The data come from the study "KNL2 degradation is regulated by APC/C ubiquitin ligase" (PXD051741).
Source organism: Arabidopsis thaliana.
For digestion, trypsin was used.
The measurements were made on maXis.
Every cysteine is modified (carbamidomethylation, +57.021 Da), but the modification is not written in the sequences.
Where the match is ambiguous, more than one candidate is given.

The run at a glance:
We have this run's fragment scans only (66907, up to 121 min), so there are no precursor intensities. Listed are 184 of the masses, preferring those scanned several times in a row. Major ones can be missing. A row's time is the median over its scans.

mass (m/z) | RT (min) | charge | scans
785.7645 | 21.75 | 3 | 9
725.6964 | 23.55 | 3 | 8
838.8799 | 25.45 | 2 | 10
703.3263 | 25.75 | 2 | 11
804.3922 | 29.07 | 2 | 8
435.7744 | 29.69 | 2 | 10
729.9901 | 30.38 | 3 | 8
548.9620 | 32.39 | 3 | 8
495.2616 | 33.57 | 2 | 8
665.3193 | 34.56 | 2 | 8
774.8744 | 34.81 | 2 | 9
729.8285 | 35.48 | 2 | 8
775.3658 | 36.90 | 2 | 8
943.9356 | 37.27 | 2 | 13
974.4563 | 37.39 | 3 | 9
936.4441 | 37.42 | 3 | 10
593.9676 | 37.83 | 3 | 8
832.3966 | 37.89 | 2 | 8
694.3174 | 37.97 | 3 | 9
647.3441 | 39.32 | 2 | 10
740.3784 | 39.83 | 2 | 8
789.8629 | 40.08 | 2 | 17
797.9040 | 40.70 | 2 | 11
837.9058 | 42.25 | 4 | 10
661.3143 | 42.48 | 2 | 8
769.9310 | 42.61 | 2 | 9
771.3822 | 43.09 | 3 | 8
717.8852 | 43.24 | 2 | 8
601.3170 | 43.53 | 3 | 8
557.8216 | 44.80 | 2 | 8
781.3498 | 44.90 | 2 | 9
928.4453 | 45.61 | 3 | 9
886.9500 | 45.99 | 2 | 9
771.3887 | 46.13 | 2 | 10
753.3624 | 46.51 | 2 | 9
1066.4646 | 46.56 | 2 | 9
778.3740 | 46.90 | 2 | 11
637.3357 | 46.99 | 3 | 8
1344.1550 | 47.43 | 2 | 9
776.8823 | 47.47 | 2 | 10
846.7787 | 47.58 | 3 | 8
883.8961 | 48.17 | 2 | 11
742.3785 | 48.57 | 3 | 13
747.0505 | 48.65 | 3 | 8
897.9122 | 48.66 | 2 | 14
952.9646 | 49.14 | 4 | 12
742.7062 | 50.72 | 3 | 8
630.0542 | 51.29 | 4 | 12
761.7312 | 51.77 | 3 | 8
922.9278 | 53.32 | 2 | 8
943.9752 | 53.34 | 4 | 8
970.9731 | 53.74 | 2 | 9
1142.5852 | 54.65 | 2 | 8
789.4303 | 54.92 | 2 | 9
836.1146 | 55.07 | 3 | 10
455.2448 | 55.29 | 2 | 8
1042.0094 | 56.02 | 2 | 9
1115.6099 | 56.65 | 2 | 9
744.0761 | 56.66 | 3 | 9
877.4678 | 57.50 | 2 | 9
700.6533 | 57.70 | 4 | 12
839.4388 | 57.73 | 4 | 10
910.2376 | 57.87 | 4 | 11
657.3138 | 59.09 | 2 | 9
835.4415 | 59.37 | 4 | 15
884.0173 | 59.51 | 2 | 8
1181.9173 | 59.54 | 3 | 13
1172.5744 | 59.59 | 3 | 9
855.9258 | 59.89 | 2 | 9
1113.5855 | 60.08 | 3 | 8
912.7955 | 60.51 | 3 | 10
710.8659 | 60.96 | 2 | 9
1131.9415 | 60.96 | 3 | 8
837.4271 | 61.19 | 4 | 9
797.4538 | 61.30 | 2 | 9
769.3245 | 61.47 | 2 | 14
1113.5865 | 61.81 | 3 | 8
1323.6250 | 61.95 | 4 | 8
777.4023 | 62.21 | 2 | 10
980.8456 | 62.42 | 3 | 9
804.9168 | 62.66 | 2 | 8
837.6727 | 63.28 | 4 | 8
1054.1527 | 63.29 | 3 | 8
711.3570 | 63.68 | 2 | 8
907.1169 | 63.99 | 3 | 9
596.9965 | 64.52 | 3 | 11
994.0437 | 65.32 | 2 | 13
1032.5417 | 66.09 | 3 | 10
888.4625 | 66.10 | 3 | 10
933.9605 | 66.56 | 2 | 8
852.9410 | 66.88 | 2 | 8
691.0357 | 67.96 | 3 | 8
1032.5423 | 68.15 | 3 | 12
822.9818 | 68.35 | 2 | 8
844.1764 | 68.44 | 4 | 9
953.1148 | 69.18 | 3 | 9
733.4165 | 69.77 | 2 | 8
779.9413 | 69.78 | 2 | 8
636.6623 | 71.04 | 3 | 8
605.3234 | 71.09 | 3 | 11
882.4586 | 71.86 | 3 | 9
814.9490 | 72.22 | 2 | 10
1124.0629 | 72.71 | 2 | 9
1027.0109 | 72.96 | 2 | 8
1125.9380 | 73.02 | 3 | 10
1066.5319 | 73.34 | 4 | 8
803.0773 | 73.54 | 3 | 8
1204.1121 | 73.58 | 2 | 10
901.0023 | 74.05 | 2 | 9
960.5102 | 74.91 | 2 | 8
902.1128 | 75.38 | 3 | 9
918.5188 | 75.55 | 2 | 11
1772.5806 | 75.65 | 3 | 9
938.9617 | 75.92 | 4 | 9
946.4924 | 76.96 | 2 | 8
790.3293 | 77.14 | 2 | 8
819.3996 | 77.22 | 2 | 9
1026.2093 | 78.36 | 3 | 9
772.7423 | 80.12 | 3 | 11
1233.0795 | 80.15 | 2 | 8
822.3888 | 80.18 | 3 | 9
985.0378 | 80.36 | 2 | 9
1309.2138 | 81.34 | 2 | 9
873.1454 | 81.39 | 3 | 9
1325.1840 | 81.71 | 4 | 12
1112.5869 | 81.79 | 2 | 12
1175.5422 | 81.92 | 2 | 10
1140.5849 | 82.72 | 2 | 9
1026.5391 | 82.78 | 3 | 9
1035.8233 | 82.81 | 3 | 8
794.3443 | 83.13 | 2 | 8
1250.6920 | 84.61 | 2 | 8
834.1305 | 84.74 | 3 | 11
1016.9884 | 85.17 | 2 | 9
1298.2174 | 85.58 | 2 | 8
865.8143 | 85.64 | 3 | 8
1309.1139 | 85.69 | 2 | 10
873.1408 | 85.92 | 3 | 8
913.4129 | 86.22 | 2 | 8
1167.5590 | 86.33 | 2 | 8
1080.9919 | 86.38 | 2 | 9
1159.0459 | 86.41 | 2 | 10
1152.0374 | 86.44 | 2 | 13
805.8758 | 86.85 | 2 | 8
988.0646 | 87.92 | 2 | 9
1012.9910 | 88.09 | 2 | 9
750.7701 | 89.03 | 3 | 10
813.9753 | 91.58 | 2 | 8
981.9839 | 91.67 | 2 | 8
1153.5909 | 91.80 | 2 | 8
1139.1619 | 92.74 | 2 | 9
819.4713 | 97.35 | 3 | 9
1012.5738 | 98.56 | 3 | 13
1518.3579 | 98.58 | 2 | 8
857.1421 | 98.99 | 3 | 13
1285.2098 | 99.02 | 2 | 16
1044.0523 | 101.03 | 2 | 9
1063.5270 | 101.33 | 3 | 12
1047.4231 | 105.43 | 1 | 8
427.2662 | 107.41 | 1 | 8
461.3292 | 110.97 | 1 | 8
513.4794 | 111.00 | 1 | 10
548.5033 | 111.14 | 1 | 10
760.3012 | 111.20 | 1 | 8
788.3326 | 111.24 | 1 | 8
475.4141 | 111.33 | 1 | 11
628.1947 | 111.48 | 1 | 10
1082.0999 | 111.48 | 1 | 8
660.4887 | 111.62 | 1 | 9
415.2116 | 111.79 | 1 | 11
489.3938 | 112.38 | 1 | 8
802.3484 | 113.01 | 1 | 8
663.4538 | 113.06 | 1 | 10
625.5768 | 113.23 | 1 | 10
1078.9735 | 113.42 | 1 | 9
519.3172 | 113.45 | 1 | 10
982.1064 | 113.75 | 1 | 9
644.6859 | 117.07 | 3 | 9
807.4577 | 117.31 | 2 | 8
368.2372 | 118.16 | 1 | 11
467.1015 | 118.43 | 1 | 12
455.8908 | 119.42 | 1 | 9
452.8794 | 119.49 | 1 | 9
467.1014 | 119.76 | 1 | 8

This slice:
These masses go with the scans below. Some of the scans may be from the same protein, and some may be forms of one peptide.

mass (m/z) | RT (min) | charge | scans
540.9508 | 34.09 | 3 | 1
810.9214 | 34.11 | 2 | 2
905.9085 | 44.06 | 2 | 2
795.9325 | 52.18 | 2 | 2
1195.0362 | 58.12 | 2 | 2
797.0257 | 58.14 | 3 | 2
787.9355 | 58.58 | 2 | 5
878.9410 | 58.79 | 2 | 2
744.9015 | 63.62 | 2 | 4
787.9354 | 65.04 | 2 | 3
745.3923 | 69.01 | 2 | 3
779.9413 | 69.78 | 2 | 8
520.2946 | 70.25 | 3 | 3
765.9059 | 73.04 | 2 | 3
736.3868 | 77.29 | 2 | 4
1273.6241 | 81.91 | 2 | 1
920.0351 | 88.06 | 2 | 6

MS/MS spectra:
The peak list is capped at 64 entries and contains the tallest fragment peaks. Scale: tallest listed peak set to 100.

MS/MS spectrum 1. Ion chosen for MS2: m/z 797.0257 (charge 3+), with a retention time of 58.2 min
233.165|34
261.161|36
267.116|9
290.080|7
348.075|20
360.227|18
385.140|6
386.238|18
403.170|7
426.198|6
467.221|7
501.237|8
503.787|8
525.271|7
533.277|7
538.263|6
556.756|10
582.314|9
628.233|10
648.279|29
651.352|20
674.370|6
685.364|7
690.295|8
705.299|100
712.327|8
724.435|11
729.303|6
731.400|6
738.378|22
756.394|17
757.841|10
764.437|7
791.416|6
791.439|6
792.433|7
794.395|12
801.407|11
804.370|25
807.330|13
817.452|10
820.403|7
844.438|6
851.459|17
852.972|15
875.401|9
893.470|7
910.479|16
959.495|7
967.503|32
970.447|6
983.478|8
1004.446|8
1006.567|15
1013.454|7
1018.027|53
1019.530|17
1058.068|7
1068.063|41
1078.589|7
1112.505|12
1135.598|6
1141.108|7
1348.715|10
Labelled peaks: 648.279 y5, 705.299 y6 +G, 804.370 y7 +V, 875.401 y8 +A, 1004.446 y9 +E, 820.403 b7, 983.478 b8 +Y, 1112.505 b9 +E, 690.295 b6-NH3, 267.116 a2
Assignment: YMVANQLYELCEAVGPDCTR
Confidence: high, 90%
Protein: Serine/threonine-protein phosphatase 2A 65 kDa regulatory subunit A alpha isoform (PP2AA1, Q38845)

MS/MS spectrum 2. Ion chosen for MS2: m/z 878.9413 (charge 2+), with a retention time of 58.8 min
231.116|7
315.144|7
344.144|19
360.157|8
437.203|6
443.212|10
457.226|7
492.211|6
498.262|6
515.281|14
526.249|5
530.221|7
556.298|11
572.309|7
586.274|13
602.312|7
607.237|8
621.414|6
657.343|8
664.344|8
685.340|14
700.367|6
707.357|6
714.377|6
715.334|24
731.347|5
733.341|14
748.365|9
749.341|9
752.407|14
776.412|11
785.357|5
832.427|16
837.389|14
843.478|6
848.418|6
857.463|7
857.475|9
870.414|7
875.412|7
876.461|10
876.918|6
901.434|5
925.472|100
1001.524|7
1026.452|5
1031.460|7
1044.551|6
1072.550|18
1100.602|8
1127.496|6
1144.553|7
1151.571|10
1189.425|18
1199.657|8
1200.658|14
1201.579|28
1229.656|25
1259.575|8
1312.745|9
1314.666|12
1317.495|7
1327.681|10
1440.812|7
Labelled peaks: 715.334 y6, 925.472 y8 +PL, 1072.550 y9 +F, 1201.579 y10 +E, 1314.666 y11 +L, 344.144 b3 +VDE, 443.212 b4 +V, 556.298 b5 +L, 685.340 b6 +E, 657.343 a6, 457.226 internal-DEVL
Assignment: VDEVLEFPLPGQEER
Confidence: high, 90%
Protein: AAA+ ATPase domain-containing protein (AXX17_At3g02380, A0A178VGE1)

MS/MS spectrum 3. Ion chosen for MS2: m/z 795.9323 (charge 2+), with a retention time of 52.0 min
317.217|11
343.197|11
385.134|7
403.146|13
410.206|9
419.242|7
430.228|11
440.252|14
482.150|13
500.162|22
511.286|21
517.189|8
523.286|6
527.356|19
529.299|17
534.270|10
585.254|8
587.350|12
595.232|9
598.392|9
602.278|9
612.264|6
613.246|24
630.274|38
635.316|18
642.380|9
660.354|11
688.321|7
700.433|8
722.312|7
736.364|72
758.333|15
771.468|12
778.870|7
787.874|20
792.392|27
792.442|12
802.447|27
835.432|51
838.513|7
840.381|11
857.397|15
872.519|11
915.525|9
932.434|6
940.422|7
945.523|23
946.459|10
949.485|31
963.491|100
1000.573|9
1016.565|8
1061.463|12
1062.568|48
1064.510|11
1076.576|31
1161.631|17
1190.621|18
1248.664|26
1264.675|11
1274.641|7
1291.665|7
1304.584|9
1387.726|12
Labelled peaks: 317.217 y3 +LGK, 527.356 y5 +PI, 598.392 y6 +A, 802.447 y8 +GM[Oxidation], 949.485 y9 +M[Oxidation], 1062.568 y10 +I, 1161.631 y11 +V, 1248.664 y12 +S, 660.354 y13++ +A, 343.197 b4, 430.228 b5 +S, 529.299 b6 +V, 642.380 b7 +I, 1064.510 b11, 1274.641 b13 +PI, 1387.726 b14 +L, 511.286 b6-H2O
Assignment: SALASVIM[Oxidation]GM[Oxidation]APILGK
Confidence: very high, 99%
Protein: Serine/threonine-protein phosphatase 2A 65 kDa regulatory subunit A alpha isoform (PP2AA1, Q38845)
Likely also present: VLQFHNNMTGDEGATAIAEIVR (3+, m/z 796.06): 587.350 y5, 700.433 y6, 771.468 y7, 872.519 y8, 1000.573 y10

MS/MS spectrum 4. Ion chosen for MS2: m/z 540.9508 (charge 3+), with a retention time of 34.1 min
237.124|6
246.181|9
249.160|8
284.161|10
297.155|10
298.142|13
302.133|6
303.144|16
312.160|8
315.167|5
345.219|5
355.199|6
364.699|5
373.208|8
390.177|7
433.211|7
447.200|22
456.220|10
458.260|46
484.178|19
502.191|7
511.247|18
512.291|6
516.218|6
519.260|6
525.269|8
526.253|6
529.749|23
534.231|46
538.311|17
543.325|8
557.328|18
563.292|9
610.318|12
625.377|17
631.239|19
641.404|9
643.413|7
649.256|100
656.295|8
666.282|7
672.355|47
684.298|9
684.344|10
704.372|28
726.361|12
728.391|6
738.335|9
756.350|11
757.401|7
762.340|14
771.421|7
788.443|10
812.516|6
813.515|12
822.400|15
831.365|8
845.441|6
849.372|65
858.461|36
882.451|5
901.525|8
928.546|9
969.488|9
Labelled peaks: 704.372 y6, 684.344 b7-H2O, 249.160 a2
Assignment: YIAEAGPSKPGLFDR
Confidence: low, 60%
Also possible: other (low, 40%)
Protein: AAA+ ATPase domain-containing protein (AXX17_At3g02380, A0A178VGE1), if the peptide is right

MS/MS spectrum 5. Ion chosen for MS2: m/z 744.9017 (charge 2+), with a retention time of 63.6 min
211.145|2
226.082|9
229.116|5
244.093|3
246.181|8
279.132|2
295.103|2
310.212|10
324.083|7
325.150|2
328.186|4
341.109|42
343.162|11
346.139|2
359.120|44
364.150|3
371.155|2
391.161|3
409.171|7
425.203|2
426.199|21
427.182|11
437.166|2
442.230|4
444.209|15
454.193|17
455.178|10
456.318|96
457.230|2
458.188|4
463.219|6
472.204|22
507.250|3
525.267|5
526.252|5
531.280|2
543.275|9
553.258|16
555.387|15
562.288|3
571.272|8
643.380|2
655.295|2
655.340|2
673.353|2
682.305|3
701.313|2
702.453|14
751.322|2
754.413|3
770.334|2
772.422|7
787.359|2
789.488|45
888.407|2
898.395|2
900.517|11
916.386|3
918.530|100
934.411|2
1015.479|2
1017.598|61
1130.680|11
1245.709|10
Labelled peaks: 246.181 y2 +VK, 456.318 y4 +PL, 555.387 y5 +V, 702.453 y6 +F, 789.488 y7 +S, 918.530 y8 +E, 1017.598 y9 +V, 1130.680 y10 +L, 1245.709 y11 +D, 244.093 b2 +EN, 359.120 b3 +D, 472.204 b4 +L, 571.272 b5 +V, 934.411 b8 +ESF, 900.517 y8-H2O, 226.082 b2-H2O, 341.109 b3-H2O, 454.193 b4-H2O, 455.178 b4-NH3, 553.258 b5-H2O, 682.305 b6-H2O, 1015.479 b9-H2O, 444.209 a4, 543.275 a5, 211.145 internal-PL, 229.116 internal-DL, 310.212 internal-VPL, 328.186 internal-DLV, 343.162 internal-NDL, 346.139 internal-ESF-H2O, 364.150 internal-ESF, 442.230 internal-NDLV, 457.230 internal-DLVE, 463.219 internal-VESF
Assignment: ENDLVESFVPLVK
Confidence: very high, 99%
Protein: Serine/threonine-protein phosphatase 2A 65 kDa regulatory subunit A alpha isoform (PP2AA1, Q38845)

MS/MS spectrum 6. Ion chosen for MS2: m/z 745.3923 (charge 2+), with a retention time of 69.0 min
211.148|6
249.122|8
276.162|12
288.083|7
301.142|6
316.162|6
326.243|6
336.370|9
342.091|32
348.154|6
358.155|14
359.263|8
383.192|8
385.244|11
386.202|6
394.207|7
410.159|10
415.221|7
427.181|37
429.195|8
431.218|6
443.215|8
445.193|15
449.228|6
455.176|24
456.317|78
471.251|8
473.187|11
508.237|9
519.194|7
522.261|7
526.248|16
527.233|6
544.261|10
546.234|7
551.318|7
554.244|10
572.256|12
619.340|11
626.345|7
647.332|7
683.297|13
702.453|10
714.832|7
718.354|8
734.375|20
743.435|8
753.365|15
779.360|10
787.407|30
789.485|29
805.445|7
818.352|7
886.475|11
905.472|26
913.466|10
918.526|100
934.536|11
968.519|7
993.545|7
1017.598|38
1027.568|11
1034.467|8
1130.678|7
Relative to scan 5, this peptide measures about 0.98 Da heavier. The peaks in common include that scan's y4, y6, y7, y8, y9 and y10. Moved by the same mass: that scan's b4 to 473.187, b5 to 572.256.
Labelled peaks: 359.263 y3 +LVK, 456.317 y4 +P, 702.453 y6 +FV, 789.485 y7 +S, 918.526 y8 +E, 1017.598 y9 +V, 1130.678 y10 +L, 473.187 b4, 572.256 b5 +V, 1034.467 b9, 342.091 b3-H2O, 455.176 b4-H2O, 554.244 b5-H2O, 445.193 a4, 544.261 a5, 443.215 internal-N[Deamidated]DLV
Assignment: EN[Deamidated]DLVESFVPLVK
Confidence: high, 95%
Protein: Serine/threonine-protein phosphatase 2A 65 kDa regulatory subunit A alpha isoform (PP2AA1, Q38845)

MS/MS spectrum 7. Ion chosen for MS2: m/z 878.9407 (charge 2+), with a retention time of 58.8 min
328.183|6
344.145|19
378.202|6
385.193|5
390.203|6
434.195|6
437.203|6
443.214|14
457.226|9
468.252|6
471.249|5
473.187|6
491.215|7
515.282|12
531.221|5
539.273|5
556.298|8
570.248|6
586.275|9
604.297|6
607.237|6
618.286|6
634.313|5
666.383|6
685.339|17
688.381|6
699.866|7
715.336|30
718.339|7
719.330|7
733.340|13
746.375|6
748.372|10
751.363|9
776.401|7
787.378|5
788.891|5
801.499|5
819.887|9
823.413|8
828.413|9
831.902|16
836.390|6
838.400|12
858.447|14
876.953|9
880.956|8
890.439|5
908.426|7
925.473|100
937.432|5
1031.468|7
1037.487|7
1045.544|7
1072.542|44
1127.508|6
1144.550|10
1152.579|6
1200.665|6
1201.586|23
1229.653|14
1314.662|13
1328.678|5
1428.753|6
Same precursor as scan 2 and at about the same time. Shared peaks include that scan's b4, b5, b6, y6, y8, y9, y10 and y11.
Labelled peaks: 618.286 y5, 715.336 y6 +P, 828.413 y7 +L, 925.473 y8 +P, 1072.542 y9 +F, 1201.586 y10 +E, 1314.662 y11 +L, 344.145 b3 +VDE, 443.214 b4 +V, 556.298 b5 +L, 685.339 b6 +E, 390.203 internal-LEF, 457.226 internal-DEVL
Assignment: VDEVLEFPLPGQEER
Confidence: very high, 99%
Protein: AAA+ ATPase domain-containing protein (AXX17_At3g02380, A0A178VGE1)

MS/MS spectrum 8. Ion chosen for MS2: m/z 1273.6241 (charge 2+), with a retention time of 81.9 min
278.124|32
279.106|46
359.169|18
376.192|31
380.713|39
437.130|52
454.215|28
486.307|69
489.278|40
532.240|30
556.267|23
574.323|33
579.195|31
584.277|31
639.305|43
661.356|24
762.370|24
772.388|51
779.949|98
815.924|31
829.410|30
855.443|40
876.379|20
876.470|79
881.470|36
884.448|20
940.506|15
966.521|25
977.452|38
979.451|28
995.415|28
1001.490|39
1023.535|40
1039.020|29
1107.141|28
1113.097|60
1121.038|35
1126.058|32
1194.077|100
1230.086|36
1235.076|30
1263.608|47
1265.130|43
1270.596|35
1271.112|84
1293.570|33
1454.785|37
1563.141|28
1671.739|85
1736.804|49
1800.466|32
Labelled peaks: no assignments
Assignment: no confident match

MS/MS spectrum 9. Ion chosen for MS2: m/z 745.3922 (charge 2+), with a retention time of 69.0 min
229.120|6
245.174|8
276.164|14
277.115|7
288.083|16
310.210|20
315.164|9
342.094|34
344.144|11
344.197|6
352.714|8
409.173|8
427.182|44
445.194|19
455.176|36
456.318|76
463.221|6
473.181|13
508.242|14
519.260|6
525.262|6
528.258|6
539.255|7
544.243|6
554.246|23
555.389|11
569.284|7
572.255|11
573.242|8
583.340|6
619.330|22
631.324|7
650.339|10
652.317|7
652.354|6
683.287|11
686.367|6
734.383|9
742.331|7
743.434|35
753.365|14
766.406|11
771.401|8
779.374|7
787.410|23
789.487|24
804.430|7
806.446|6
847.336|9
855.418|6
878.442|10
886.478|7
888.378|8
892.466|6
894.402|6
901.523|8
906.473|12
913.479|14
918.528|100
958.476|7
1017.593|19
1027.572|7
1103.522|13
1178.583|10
The same precursor as scan 6 and at about the same time. Shared peaks include scan 6's b5, y4, y7, y8 and y9.
Labelled peaks: 456.318 y4, 555.389 y5 +V, 789.487 y7 +SF, 918.528 y8 +E, 1017.593 y9 +V, 572.255 b5, 342.094 b3-H2O, 455.176 b4-H2O, 554.246 b5-H2O, 683.287 b6-H2O, 310.210 internal-VPL, 344.144 internal-N[Deamidated]DL, 344.197 internal-FVP, 463.221 internal-VESF
Assignment: EN[Deamidated]DLVESFVPLVK
Confidence: high, 85%
Also possible: other (very low, 15%)
Protein: Serine/threonine-protein phosphatase 2A 65 kDa regulatory subunit A alpha isoform (PP2AA1, Q38845)

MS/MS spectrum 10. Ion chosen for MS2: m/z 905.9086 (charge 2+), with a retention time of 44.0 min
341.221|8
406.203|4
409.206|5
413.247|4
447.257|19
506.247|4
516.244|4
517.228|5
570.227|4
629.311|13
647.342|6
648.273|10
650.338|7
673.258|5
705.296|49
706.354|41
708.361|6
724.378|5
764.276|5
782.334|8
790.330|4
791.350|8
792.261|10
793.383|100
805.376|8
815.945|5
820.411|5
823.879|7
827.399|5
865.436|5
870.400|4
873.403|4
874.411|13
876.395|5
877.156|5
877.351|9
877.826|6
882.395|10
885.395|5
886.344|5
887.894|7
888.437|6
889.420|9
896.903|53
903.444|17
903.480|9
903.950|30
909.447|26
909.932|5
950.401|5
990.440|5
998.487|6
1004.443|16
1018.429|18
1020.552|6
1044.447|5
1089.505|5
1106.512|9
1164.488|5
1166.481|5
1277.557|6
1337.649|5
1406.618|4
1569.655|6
Relative to scan 1, the neutral mass is about 578.25 Da lighter. Shared peaks include scan 1's y5, y6 and y9.
Labelled peaks: 648.273 y5, 705.296 y6 +G, 1004.443 y9 +EAV, 1164.488 y10 +C, 1277.557 y11 +L, 1406.618 y12 +E, 1569.655 y13 +Y, 647.342 b5, 1106.512 b9, 516.244 b4-H2O, 517.228 b4-NH3, 790.330 b6-NH3, 1089.505 b9-NH3, 896.903 p-H2O++
Assignment: QLYELCEAVGPDCTR
Confidence: very high, 99%
Protein: Serine/threonine-protein phosphatase 2A 65 kDa regulatory subunit A alpha isoform (PP2AA1, Q38845)

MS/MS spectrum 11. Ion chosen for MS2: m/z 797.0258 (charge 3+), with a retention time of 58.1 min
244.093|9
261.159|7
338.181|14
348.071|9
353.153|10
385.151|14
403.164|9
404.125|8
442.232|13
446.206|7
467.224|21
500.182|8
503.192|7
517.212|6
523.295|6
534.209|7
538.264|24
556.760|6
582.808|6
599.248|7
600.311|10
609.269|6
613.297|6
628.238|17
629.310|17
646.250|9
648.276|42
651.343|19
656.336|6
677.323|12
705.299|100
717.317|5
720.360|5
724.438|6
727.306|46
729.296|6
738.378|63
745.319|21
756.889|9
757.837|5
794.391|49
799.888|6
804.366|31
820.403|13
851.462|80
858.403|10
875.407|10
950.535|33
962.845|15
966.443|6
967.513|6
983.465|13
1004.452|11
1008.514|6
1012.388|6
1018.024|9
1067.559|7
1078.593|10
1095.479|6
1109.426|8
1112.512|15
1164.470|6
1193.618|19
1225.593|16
The same precursor as scan 1 and at about the same time. Recurring here: scan 1's b7, b8, b9, y5, y6, y7, y8 and y9.
Labelled peaks: 648.276 y5, 705.299 y6 +G, 353.153 y6++, 804.366 y7 +V, 875.407 y8 +A, 1004.452 y9 +E, 1164.470 y10 +C, 820.403 b7, 983.465 b8 +Y, 1112.512 b9 +E, 1225.593 b10 +L, 966.443 b8-NH3, 1095.479 b9-NH3, 403.164 internal-ELC
Assignment: YMVANQLYELCEAVGPDCTR
Confidence: high, 90%
Protein: Serine/threonine-protein phosphatase 2A 65 kDa regulatory subunit A alpha isoform (PP2AA1, Q38845)

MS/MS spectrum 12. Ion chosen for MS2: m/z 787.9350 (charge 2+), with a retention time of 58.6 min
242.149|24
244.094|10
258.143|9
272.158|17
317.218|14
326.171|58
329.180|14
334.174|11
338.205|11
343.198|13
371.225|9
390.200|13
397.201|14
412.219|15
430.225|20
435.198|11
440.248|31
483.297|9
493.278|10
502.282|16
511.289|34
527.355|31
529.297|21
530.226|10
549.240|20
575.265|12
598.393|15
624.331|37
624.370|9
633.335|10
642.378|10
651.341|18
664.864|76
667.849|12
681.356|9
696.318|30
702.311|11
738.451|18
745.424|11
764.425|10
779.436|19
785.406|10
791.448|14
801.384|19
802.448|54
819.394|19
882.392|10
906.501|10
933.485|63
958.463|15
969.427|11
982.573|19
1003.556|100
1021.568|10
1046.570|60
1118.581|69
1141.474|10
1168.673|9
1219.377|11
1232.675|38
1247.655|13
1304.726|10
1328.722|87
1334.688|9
Compared with scan 3, the neutral mass is about 15.99 Da lighter. The peaks in common include that scan's b4, b5, b6, b7, y3, y5, y6 and y8. Moved by the same mass: that scan's y9 to 933.485, y10 to 1046.570, y12 to 1232.675.
Labelled peaks: 317.218 y3 +LGK, 527.355 y5 +PI, 598.393 y6 +A, 745.424 y7 +M[Oxidation], 802.448 y8 +G, 933.485 y9 +M, 1046.570 y10 +I, 1232.675 y12 +SV, 272.158 b3 +SAL, 343.198 b4 +A, 430.225 b5 +S, 529.297 b6 +V, 642.378 b7 +I, 738.451 y8-CH4SO, 982.573 y10-CH4SO, 1168.673 y12-CH4SO, 412.219 b5-H2O, 511.289 b6-H2O, 624.370 b7-H2O, 258.143 internal-ASV
Assignment: SALASVIMGM[Oxidation]APILGK
Confidence: very high, 99%
Protein: Serine/threonine-protein phosphatase 2A 65 kDa regulatory subunit A alpha isoform (PP2AA1, Q38845)

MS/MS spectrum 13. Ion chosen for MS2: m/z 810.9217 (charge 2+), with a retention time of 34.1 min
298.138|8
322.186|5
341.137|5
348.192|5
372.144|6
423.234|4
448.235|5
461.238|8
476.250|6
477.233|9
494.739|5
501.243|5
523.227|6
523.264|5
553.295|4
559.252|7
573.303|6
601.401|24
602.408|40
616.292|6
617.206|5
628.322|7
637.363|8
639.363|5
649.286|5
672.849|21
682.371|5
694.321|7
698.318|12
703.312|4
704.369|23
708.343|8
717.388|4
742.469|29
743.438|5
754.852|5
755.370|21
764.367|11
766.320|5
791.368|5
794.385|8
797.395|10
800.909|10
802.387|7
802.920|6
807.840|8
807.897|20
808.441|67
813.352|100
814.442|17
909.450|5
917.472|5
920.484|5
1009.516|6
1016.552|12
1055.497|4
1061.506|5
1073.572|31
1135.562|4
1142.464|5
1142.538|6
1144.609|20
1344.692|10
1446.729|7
Labelled peaks: 704.369 y6, 1016.552 y9 +PSK, 1073.572 y10 +G, 1144.609 y11 +A, 1344.692 y13 +AE, 672.849 y13++, 348.192 b3 +YIA, 477.233 b4 +E, 917.472 b9, 1446.729 b14, 628.322 y12-H2O++
Assignment: YIAEAGPSKPGLFDR
Confidence: very high, 99%
Protein: AAA+ ATPase domain-containing protein (AXX17_At3g02380, A0A178VGE1)

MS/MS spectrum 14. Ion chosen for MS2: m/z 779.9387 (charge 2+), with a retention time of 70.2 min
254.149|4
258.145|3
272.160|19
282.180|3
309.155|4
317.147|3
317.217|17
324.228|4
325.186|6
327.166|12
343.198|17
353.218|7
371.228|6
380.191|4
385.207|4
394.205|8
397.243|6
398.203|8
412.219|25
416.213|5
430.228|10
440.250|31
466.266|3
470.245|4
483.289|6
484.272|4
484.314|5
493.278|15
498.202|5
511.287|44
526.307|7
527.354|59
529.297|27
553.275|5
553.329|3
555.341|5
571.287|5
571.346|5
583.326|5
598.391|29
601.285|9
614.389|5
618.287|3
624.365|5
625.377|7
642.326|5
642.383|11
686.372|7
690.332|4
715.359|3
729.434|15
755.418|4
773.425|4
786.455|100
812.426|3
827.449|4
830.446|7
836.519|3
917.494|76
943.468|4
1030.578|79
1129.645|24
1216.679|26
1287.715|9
Against scan 12, the neutral mass is about 15.99 Da lighter. Shared peaks include scan 12's b3, b4, b5, b6, b7, y3, y5 and y6. Shifted by that mass: scan 12's y7 to 729.434, y8 to 786.455, y9 to 917.494, y10 to 1030.578, y12 to 1216.679.
Labelled peaks: 317.217 y3 +LGK, 527.354 y5 +PI, 598.391 y6 +A, 729.434 y7 +M, 786.455 y8 +G, 917.494 y9 +M, 1030.578 y10 +I, 1129.645 y11 +V, 1216.679 y12 +S, 1287.715 y13 +A, 272.160 b3 +SAL, 343.198 b4 +A, 430.228 b5 +S, 529.297 b6 +V, 642.383 b7 +I, 773.425 b8 +M, 830.446 b9 +G, 254.149 b3-H2O, 325.186 b4-H2O, 412.219 b5-H2O, 511.287 b6-H2O, 624.365 b7-H2O, 755.418 b8-H2O, 812.426 b9-H2O, 943.468 b10-H2O, 614.389 a7, 258.145 internal-ASV, 282.180 internal-API, 324.228 internal-PIL, 371.228 internal-LASV
Assignment: SALASVIMGMAPILGK
Confidence: very high, 99%
Protein: Serine/threonine-protein phosphatase 2A 65 kDa regulatory subunit A alpha isoform (PP2AA1, Q38845)

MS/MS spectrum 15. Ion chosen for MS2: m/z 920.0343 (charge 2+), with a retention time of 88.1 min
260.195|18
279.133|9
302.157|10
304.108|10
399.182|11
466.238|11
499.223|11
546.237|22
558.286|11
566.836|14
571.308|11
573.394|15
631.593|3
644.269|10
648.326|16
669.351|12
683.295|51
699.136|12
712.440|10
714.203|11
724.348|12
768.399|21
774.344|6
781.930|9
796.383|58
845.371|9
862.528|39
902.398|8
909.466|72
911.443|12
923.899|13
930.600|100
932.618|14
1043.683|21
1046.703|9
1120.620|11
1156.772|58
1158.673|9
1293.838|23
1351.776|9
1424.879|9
Labelled peaks: 260.195 y2 +LK, 573.394 y5 +LSL, 930.600 y8 +PIF, 1043.683 y9 +L, 1156.772 y10 +L, 1293.838 y11 +H, 862.528 y15++, 304.108 b3 +DST, 546.237 b5 +IE, 683.295 b6 +H, 796.383 b7 +L, 909.466 b8 +L, 399.182 b4-H2O
Assignment: DSTIEHLLPIFLSLLK
Confidence: very high, 99%
Protein: Serine/threonine-protein phosphatase 2A 65 kDa regulatory subunit A alpha isoform (PP2AA1, Q38845)

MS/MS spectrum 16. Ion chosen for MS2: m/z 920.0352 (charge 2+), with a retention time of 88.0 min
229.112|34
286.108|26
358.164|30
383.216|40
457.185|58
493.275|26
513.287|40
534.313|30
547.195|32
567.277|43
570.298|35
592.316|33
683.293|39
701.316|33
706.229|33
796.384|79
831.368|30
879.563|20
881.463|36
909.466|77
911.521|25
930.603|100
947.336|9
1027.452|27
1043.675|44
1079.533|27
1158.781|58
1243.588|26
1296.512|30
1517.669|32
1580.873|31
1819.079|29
The same precursor as scan 15 and at about the same time. Shared peaks include that scan's b6, b7, b8, y8 and y9.
Labelled peaks: 930.603 y8, 1043.675 y9 +L, 683.293 b6, 796.384 b7 +L, 909.466 b8 +L, 286.108 b3-H2O, 911.521 p-NH3++, 493.275 internal-IEHL
Assignment: DSTIEHLLPIFLSLLK
Confidence: low, 60%
Also possible: other (low, 40%)
Protein: Serine/threonine-protein phosphatase 2A 65 kDa regulatory subunit A alpha isoform (PP2AA1, Q38845), if the peptide is right

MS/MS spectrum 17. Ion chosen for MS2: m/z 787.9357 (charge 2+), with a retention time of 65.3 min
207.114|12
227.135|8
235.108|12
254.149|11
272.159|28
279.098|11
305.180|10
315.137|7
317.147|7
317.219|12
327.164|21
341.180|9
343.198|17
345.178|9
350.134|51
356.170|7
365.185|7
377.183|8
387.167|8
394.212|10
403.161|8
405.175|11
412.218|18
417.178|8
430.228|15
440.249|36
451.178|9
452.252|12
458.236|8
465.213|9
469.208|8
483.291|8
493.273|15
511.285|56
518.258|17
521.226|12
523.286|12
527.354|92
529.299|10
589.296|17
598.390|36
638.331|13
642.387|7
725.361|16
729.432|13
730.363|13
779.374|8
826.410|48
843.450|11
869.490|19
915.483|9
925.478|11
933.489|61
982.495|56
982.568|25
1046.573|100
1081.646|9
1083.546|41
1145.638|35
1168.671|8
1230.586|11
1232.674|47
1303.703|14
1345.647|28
The same precursor as scan 12, but 7 min later. A modification may sit on another residue here, which would move the fragments between the two sites. The peaks in common include that scan's b6, b7, y3, y5, y6, y9, y10 and y12.
Labelled peaks: 317.219 y3 +LGK, 527.354 y5 +PI, 598.390 y6 +A, 729.432 y7 +M, 933.489 y9 +M[Oxidation]G, 1046.573 y10 +I, 1145.638 y11 +V, 1232.674 y12 +S, 1303.703 y13 +A, 272.159 b3 +SAL, 343.198 b4 +A, 430.228 b5 +S, 529.299 b6 +V, 642.387 b7 +I, 869.490 y9-CH4SO, 982.568 y10-CH4SO, 1081.646 y11-CH4SO, 1168.671 y12-CH4SO, 254.149 b3-H2O, 412.218 b5-H2O, 511.285 b6-H2O
Assignment: SALASVIM[Oxidation]GMAPILGK
Confidence: high, 90%
Also possible: SALASVIMGM[Oxidation]APILGK (very low, 5%)
The site of the modification is ambiguous.
Protein: Serine/threonine-protein phosphatase 2A 65 kDa regulatory subunit A alpha isoform (PP2AA1, Q38845)

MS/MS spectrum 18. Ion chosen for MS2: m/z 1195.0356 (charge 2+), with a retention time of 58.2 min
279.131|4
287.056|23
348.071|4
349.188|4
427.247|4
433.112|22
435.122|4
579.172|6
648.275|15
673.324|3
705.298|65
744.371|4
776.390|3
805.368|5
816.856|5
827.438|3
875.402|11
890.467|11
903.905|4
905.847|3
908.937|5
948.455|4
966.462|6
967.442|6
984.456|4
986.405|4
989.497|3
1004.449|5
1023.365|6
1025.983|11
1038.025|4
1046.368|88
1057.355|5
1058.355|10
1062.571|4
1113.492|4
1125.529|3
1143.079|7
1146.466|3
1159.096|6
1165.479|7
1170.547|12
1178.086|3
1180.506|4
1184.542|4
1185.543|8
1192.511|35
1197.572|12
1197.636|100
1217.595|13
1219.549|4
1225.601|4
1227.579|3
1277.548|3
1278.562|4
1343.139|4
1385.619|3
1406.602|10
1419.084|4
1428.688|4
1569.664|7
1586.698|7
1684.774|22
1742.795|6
The same neutral mass as scan 11, in a different charge state and at about the same time. Shared peaks include scan 11's b10, y5, y6, y8 and y9.
Labelled peaks: 648.275 y5, 705.298 y6 +G, 875.402 y8 +AV, 1004.449 y9 +E, 1277.548 y11 +LC, 1406.602 y12 +E, 1569.664 y13 +Y, 1113.492 y19++, 1225.601 b10, 1385.619 b11 +C, 1684.774 b14 +EAV, 1146.466 y10-H2O, 1278.562 y11 isotope
Assignment: YMVANQLYELCEAVGPDCTR
Confidence: high, 90%
Protein: Serine/threonine-protein phosphatase 2A 65 kDa regulatory subunit A alpha isoform (PP2AA1, Q38845)

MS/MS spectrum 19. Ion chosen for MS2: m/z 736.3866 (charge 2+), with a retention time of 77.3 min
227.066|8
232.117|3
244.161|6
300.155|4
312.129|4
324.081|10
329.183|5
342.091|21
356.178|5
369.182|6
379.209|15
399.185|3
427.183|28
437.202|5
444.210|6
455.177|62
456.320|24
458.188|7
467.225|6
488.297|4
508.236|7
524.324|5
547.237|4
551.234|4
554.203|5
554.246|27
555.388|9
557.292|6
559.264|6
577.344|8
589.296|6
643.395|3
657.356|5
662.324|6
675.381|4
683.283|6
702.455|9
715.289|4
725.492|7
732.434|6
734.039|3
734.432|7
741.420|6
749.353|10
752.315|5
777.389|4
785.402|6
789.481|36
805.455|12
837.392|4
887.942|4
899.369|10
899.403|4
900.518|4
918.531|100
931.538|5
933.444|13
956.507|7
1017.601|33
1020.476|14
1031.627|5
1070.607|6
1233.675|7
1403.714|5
Against scan 5, this peptide measures about 17.03 Da lighter. Shared peaks include scan 5's y4, y5, y6, y7, y8 and y9. Shifted by that mass: scan 5's b2 to 227.066, b3 to 342.091, b4 to 455.177, b5 to 554.246.
Labelled peaks: 456.320 y4, 555.388 y5 +V, 702.455 y6 +F, 789.481 y7 +S, 918.531 y8 +E, 1017.601 y9 +V, 227.066 b2 +EN[Ammonia-loss], 342.091 b3 +D, 455.177 b4 +L, 554.246 b5 +V, 683.283 b6 +E, 900.518 y8-H2O, 324.081 b3-H2O, 752.315 b7-H2O, 899.369 b8-H2O, 427.183 a4
Assignment: EN[Ammonia-loss]DLVESFVPLVK
Confidence: moderate, 70%
Also possible: other (very low, 30%)
Protein: Serine/threonine-protein phosphatase 2A 65 kDa regulatory subunit A alpha isoform (PP2AA1, Q38845), if the peptide is right

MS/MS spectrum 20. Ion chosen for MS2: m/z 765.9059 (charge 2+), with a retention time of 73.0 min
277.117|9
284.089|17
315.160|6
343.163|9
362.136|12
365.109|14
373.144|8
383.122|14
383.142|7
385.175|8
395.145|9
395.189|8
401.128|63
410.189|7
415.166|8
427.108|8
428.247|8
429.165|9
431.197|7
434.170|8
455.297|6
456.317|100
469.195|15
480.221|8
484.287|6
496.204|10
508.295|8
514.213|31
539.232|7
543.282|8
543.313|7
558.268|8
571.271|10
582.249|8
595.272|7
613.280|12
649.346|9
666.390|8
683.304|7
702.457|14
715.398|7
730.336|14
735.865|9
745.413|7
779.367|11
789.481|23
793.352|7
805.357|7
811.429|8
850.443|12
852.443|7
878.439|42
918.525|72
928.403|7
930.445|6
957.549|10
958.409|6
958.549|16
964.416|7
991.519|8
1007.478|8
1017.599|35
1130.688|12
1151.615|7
Against scan 5, the neutral mass is about 42.01 Da heavier. Recurring here: scan 5's y4, y6, y7, y8, y9 and y10. Moved by the same mass: scan 5's b3 to 401.128, b4 to 514.213, b5 to 613.280.
Labelled peaks: 456.317 y4, 702.457 y6 +FV, 789.481 y7 +S, 918.525 y8 +E, 1017.599 y9 +V, 1130.688 y10 +L, 401.128 b3 +[Acetyl]-END, 514.213 b4 +L, 613.280 b5 +V, 383.122 b3-H2O, 496.204 b4-H2O, 595.272 b5-H2O, 958.409 b8-H2O
Assignment: [Acetyl]-ENDLVESFVPLVK
Confidence: moderate, 75%
Also possible: other (very low, 25%)
Protein: Serine/threonine-protein phosphatase 2A 65 kDa regulatory subunit A alpha isoform (PP2AA1, Q38845), if the peptide is right

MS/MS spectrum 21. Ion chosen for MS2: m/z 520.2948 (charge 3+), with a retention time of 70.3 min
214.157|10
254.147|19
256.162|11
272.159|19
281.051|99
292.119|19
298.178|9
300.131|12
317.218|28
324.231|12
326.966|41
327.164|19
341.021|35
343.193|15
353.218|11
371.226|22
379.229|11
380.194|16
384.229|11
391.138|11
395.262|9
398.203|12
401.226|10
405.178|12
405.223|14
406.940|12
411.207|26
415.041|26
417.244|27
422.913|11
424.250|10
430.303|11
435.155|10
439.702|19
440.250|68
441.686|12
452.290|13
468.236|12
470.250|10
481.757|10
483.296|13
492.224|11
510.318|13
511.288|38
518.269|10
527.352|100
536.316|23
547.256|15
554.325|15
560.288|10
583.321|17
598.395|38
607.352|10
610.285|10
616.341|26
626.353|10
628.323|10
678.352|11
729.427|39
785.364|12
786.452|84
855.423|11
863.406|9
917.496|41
The same neutral mass as scan 14, in a different charge state and at about the same time. The peaks in common include that scan's b3, b4, y3, y5, y6, y7, y8 and y9.
Labelled peaks: 317.218 y3 +LGK, 430.303 y4 +I, 527.352 y5 +P, 598.395 y6 +A, 729.427 y7 +M, 786.452 y8 +G, 917.496 y9 +M, 272.159 b3 +SAL, 343.193 b4 +A, 254.147 b3-H2O, 511.288 b6-H2O, 371.226 internal-LASV, 395.262 internal-APIL
Assignment: SALASVIMGMAPILGK
Confidence: very high, 99%
Protein: Serine/threonine-protein phosphatase 2A 65 kDa regulatory subunit A alpha isoform (PP2AA1, Q38845)

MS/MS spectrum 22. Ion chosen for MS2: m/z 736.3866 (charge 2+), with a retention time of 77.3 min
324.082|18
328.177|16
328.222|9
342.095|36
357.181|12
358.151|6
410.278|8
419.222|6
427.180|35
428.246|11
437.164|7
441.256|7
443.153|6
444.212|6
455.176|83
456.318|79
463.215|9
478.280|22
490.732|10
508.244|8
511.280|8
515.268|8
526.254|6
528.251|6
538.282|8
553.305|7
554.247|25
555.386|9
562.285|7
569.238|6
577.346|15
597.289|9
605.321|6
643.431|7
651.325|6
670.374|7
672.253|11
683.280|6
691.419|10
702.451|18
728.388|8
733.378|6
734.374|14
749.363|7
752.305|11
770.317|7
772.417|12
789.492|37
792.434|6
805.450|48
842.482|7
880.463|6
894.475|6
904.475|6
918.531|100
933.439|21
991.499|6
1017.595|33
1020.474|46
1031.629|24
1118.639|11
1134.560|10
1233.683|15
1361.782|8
Compared with scan 5, the neutral mass is about 17.03 Da lighter. The peaks in common include scan 5's y4, y5, y6, y7, y8 and y9. Moved by the same mass: that scan's b3 to 342.095, b4 to 455.176, b5 to 554.247.
Labelled peaks: 456.318 y4, 555.386 y5 +V, 702.451 y6 +F, 789.492 y7 +S, 918.531 y8 +E, 1017.595 y9 +V, 342.095 b3 +EN[Ammonia-loss]D, 455.176 b4 +L, 554.247 b5 +V, 683.280 b6 +E, 770.317 b7 +S, 324.082 b3-H2O, 437.164 b4-H2O, 752.305 b7-H2O, 427.180 a4, 526.254 a5, 463.215 internal-VESF
Assignment: EN[Ammonia-loss]DLVESFVPLVK
Confidence: moderate, 70%
Also possible: other (very low, 30%)
Protein: Serine/threonine-protein phosphatase 2A 65 kDa regulatory subunit A alpha isoform (PP2AA1, Q38845), if the peptide is right

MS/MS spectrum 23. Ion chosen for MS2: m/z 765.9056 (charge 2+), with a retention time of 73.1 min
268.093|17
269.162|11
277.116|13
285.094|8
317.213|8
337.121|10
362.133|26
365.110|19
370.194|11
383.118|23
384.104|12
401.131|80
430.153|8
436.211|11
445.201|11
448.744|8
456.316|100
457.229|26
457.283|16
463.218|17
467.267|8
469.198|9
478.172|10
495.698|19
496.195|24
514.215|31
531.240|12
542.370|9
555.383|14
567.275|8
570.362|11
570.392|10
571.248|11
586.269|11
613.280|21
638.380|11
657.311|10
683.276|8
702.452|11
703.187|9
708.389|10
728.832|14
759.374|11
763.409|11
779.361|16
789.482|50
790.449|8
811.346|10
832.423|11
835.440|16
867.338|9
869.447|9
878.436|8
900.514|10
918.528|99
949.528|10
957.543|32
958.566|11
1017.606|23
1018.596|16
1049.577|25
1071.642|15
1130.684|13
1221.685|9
Compared with scan 5, this peptide measures about 42.01 Da heavier. Recurring here: scan 5's y4, y5, y6, y7, y8, y9 and y10. Shifted by that mass: scan 5's b3 to 401.131, b4 to 514.215, b5 to 613.280.
Labelled peaks: 456.316 y4, 555.383 y5 +V, 702.452 y6 +F, 789.482 y7 +S, 918.528 y8 +E, 1017.606 y9 +V, 1130.684 y10 +L, 401.131 b3 +[Acetyl]-END, 514.215 b4 +L, 613.280 b5 +V, 900.514 y8-H2O, 268.093 b2-H2O, 383.118 b3-H2O, 384.104 b3-NH3, 496.195 b4-H2O, 811.346 b7-H2O, 457.229 internal-DLVE, 457.283 internal-FVPL, 463.218 internal-VESF
Assignment: [Acetyl]-ENDLVESFVPLVK
Confidence: moderate, 75%
Also possible: other (very low, 25%)
Protein: Serine/threonine-protein phosphatase 2A 65 kDa regulatory subunit A alpha isoform (PP2AA1, Q38845), if the peptide is right

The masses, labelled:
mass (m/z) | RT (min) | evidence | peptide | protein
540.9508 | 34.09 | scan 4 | YIAEAGPSKPGLFDR (uncertain) | AAA+ ATPase domain-containing protein (A0A178VGE1), if the peptide is right
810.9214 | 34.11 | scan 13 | YIAEAGPSKPGLFDR | AAA+ ATPase domain-containing protein (A0A178VGE1)
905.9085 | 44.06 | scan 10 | QLYELCEAVGPDCTR | PP2AA1
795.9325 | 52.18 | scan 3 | SALASVIM[Oxidation]GM[Oxidation]APILGK | PP2AA1
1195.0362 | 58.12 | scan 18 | YMVANQLYELCEAVGPDCTR | PP2AA1
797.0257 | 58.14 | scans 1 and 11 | YMVANQLYELCEAVGPDCTR | PP2AA1
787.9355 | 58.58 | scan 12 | SALASVIMGM[Oxidation]APILGK | PP2AA1
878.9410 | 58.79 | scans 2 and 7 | VDEVLEFPLPGQEER | AAA+ ATPase domain-containing protein (A0A178VGE1)
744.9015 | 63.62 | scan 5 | ENDLVESFVPLVK | PP2AA1
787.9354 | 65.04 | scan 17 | SALASVIM[Oxidation]GMAPILGK (site uncertain) | PP2AA1
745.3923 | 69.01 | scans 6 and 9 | EN[Deamidated]DLVESFVPLVK | PP2AA1
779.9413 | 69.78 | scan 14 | SALASVIMGMAPILGK | PP2AA1
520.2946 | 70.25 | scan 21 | SALASVIMGMAPILGK | PP2AA1
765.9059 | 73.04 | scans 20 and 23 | [Acetyl]-ENDLVESFVPLVK (uncertain) | PP2AA1, if the peptide is right
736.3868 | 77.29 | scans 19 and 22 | EN[Ammonia-loss]DLVESFVPLVK (uncertain) | PP2AA1, if the peptide is right
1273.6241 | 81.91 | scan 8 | unassigned | -
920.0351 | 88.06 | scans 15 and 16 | DSTIEHLLPIFLSLLK | PP2AA1

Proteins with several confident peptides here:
- Scans 1, 3, 5, 6, 9, 10, 11, 12, 14, 15, 17, 18 and 21: 5 peptides of Serine/threonine-protein phosphatase 2A 65 kDa regulatory subunit A alpha isoform (PP2AA1, Q38845). These scans cover residues 119-131, 259-278 and 337-368 of its 588 residues. Scans 16, 19, 20, 22 and 23 may belong here too.
- Scans 2, 7 and 13: 2 peptides of AAA+ ATPase domain-containing protein (AXX17_At3g02380, A0A178VGE1). These scans cover residues 508-522 and 533-547 of its 628 residues. Scan 4 may belong here too.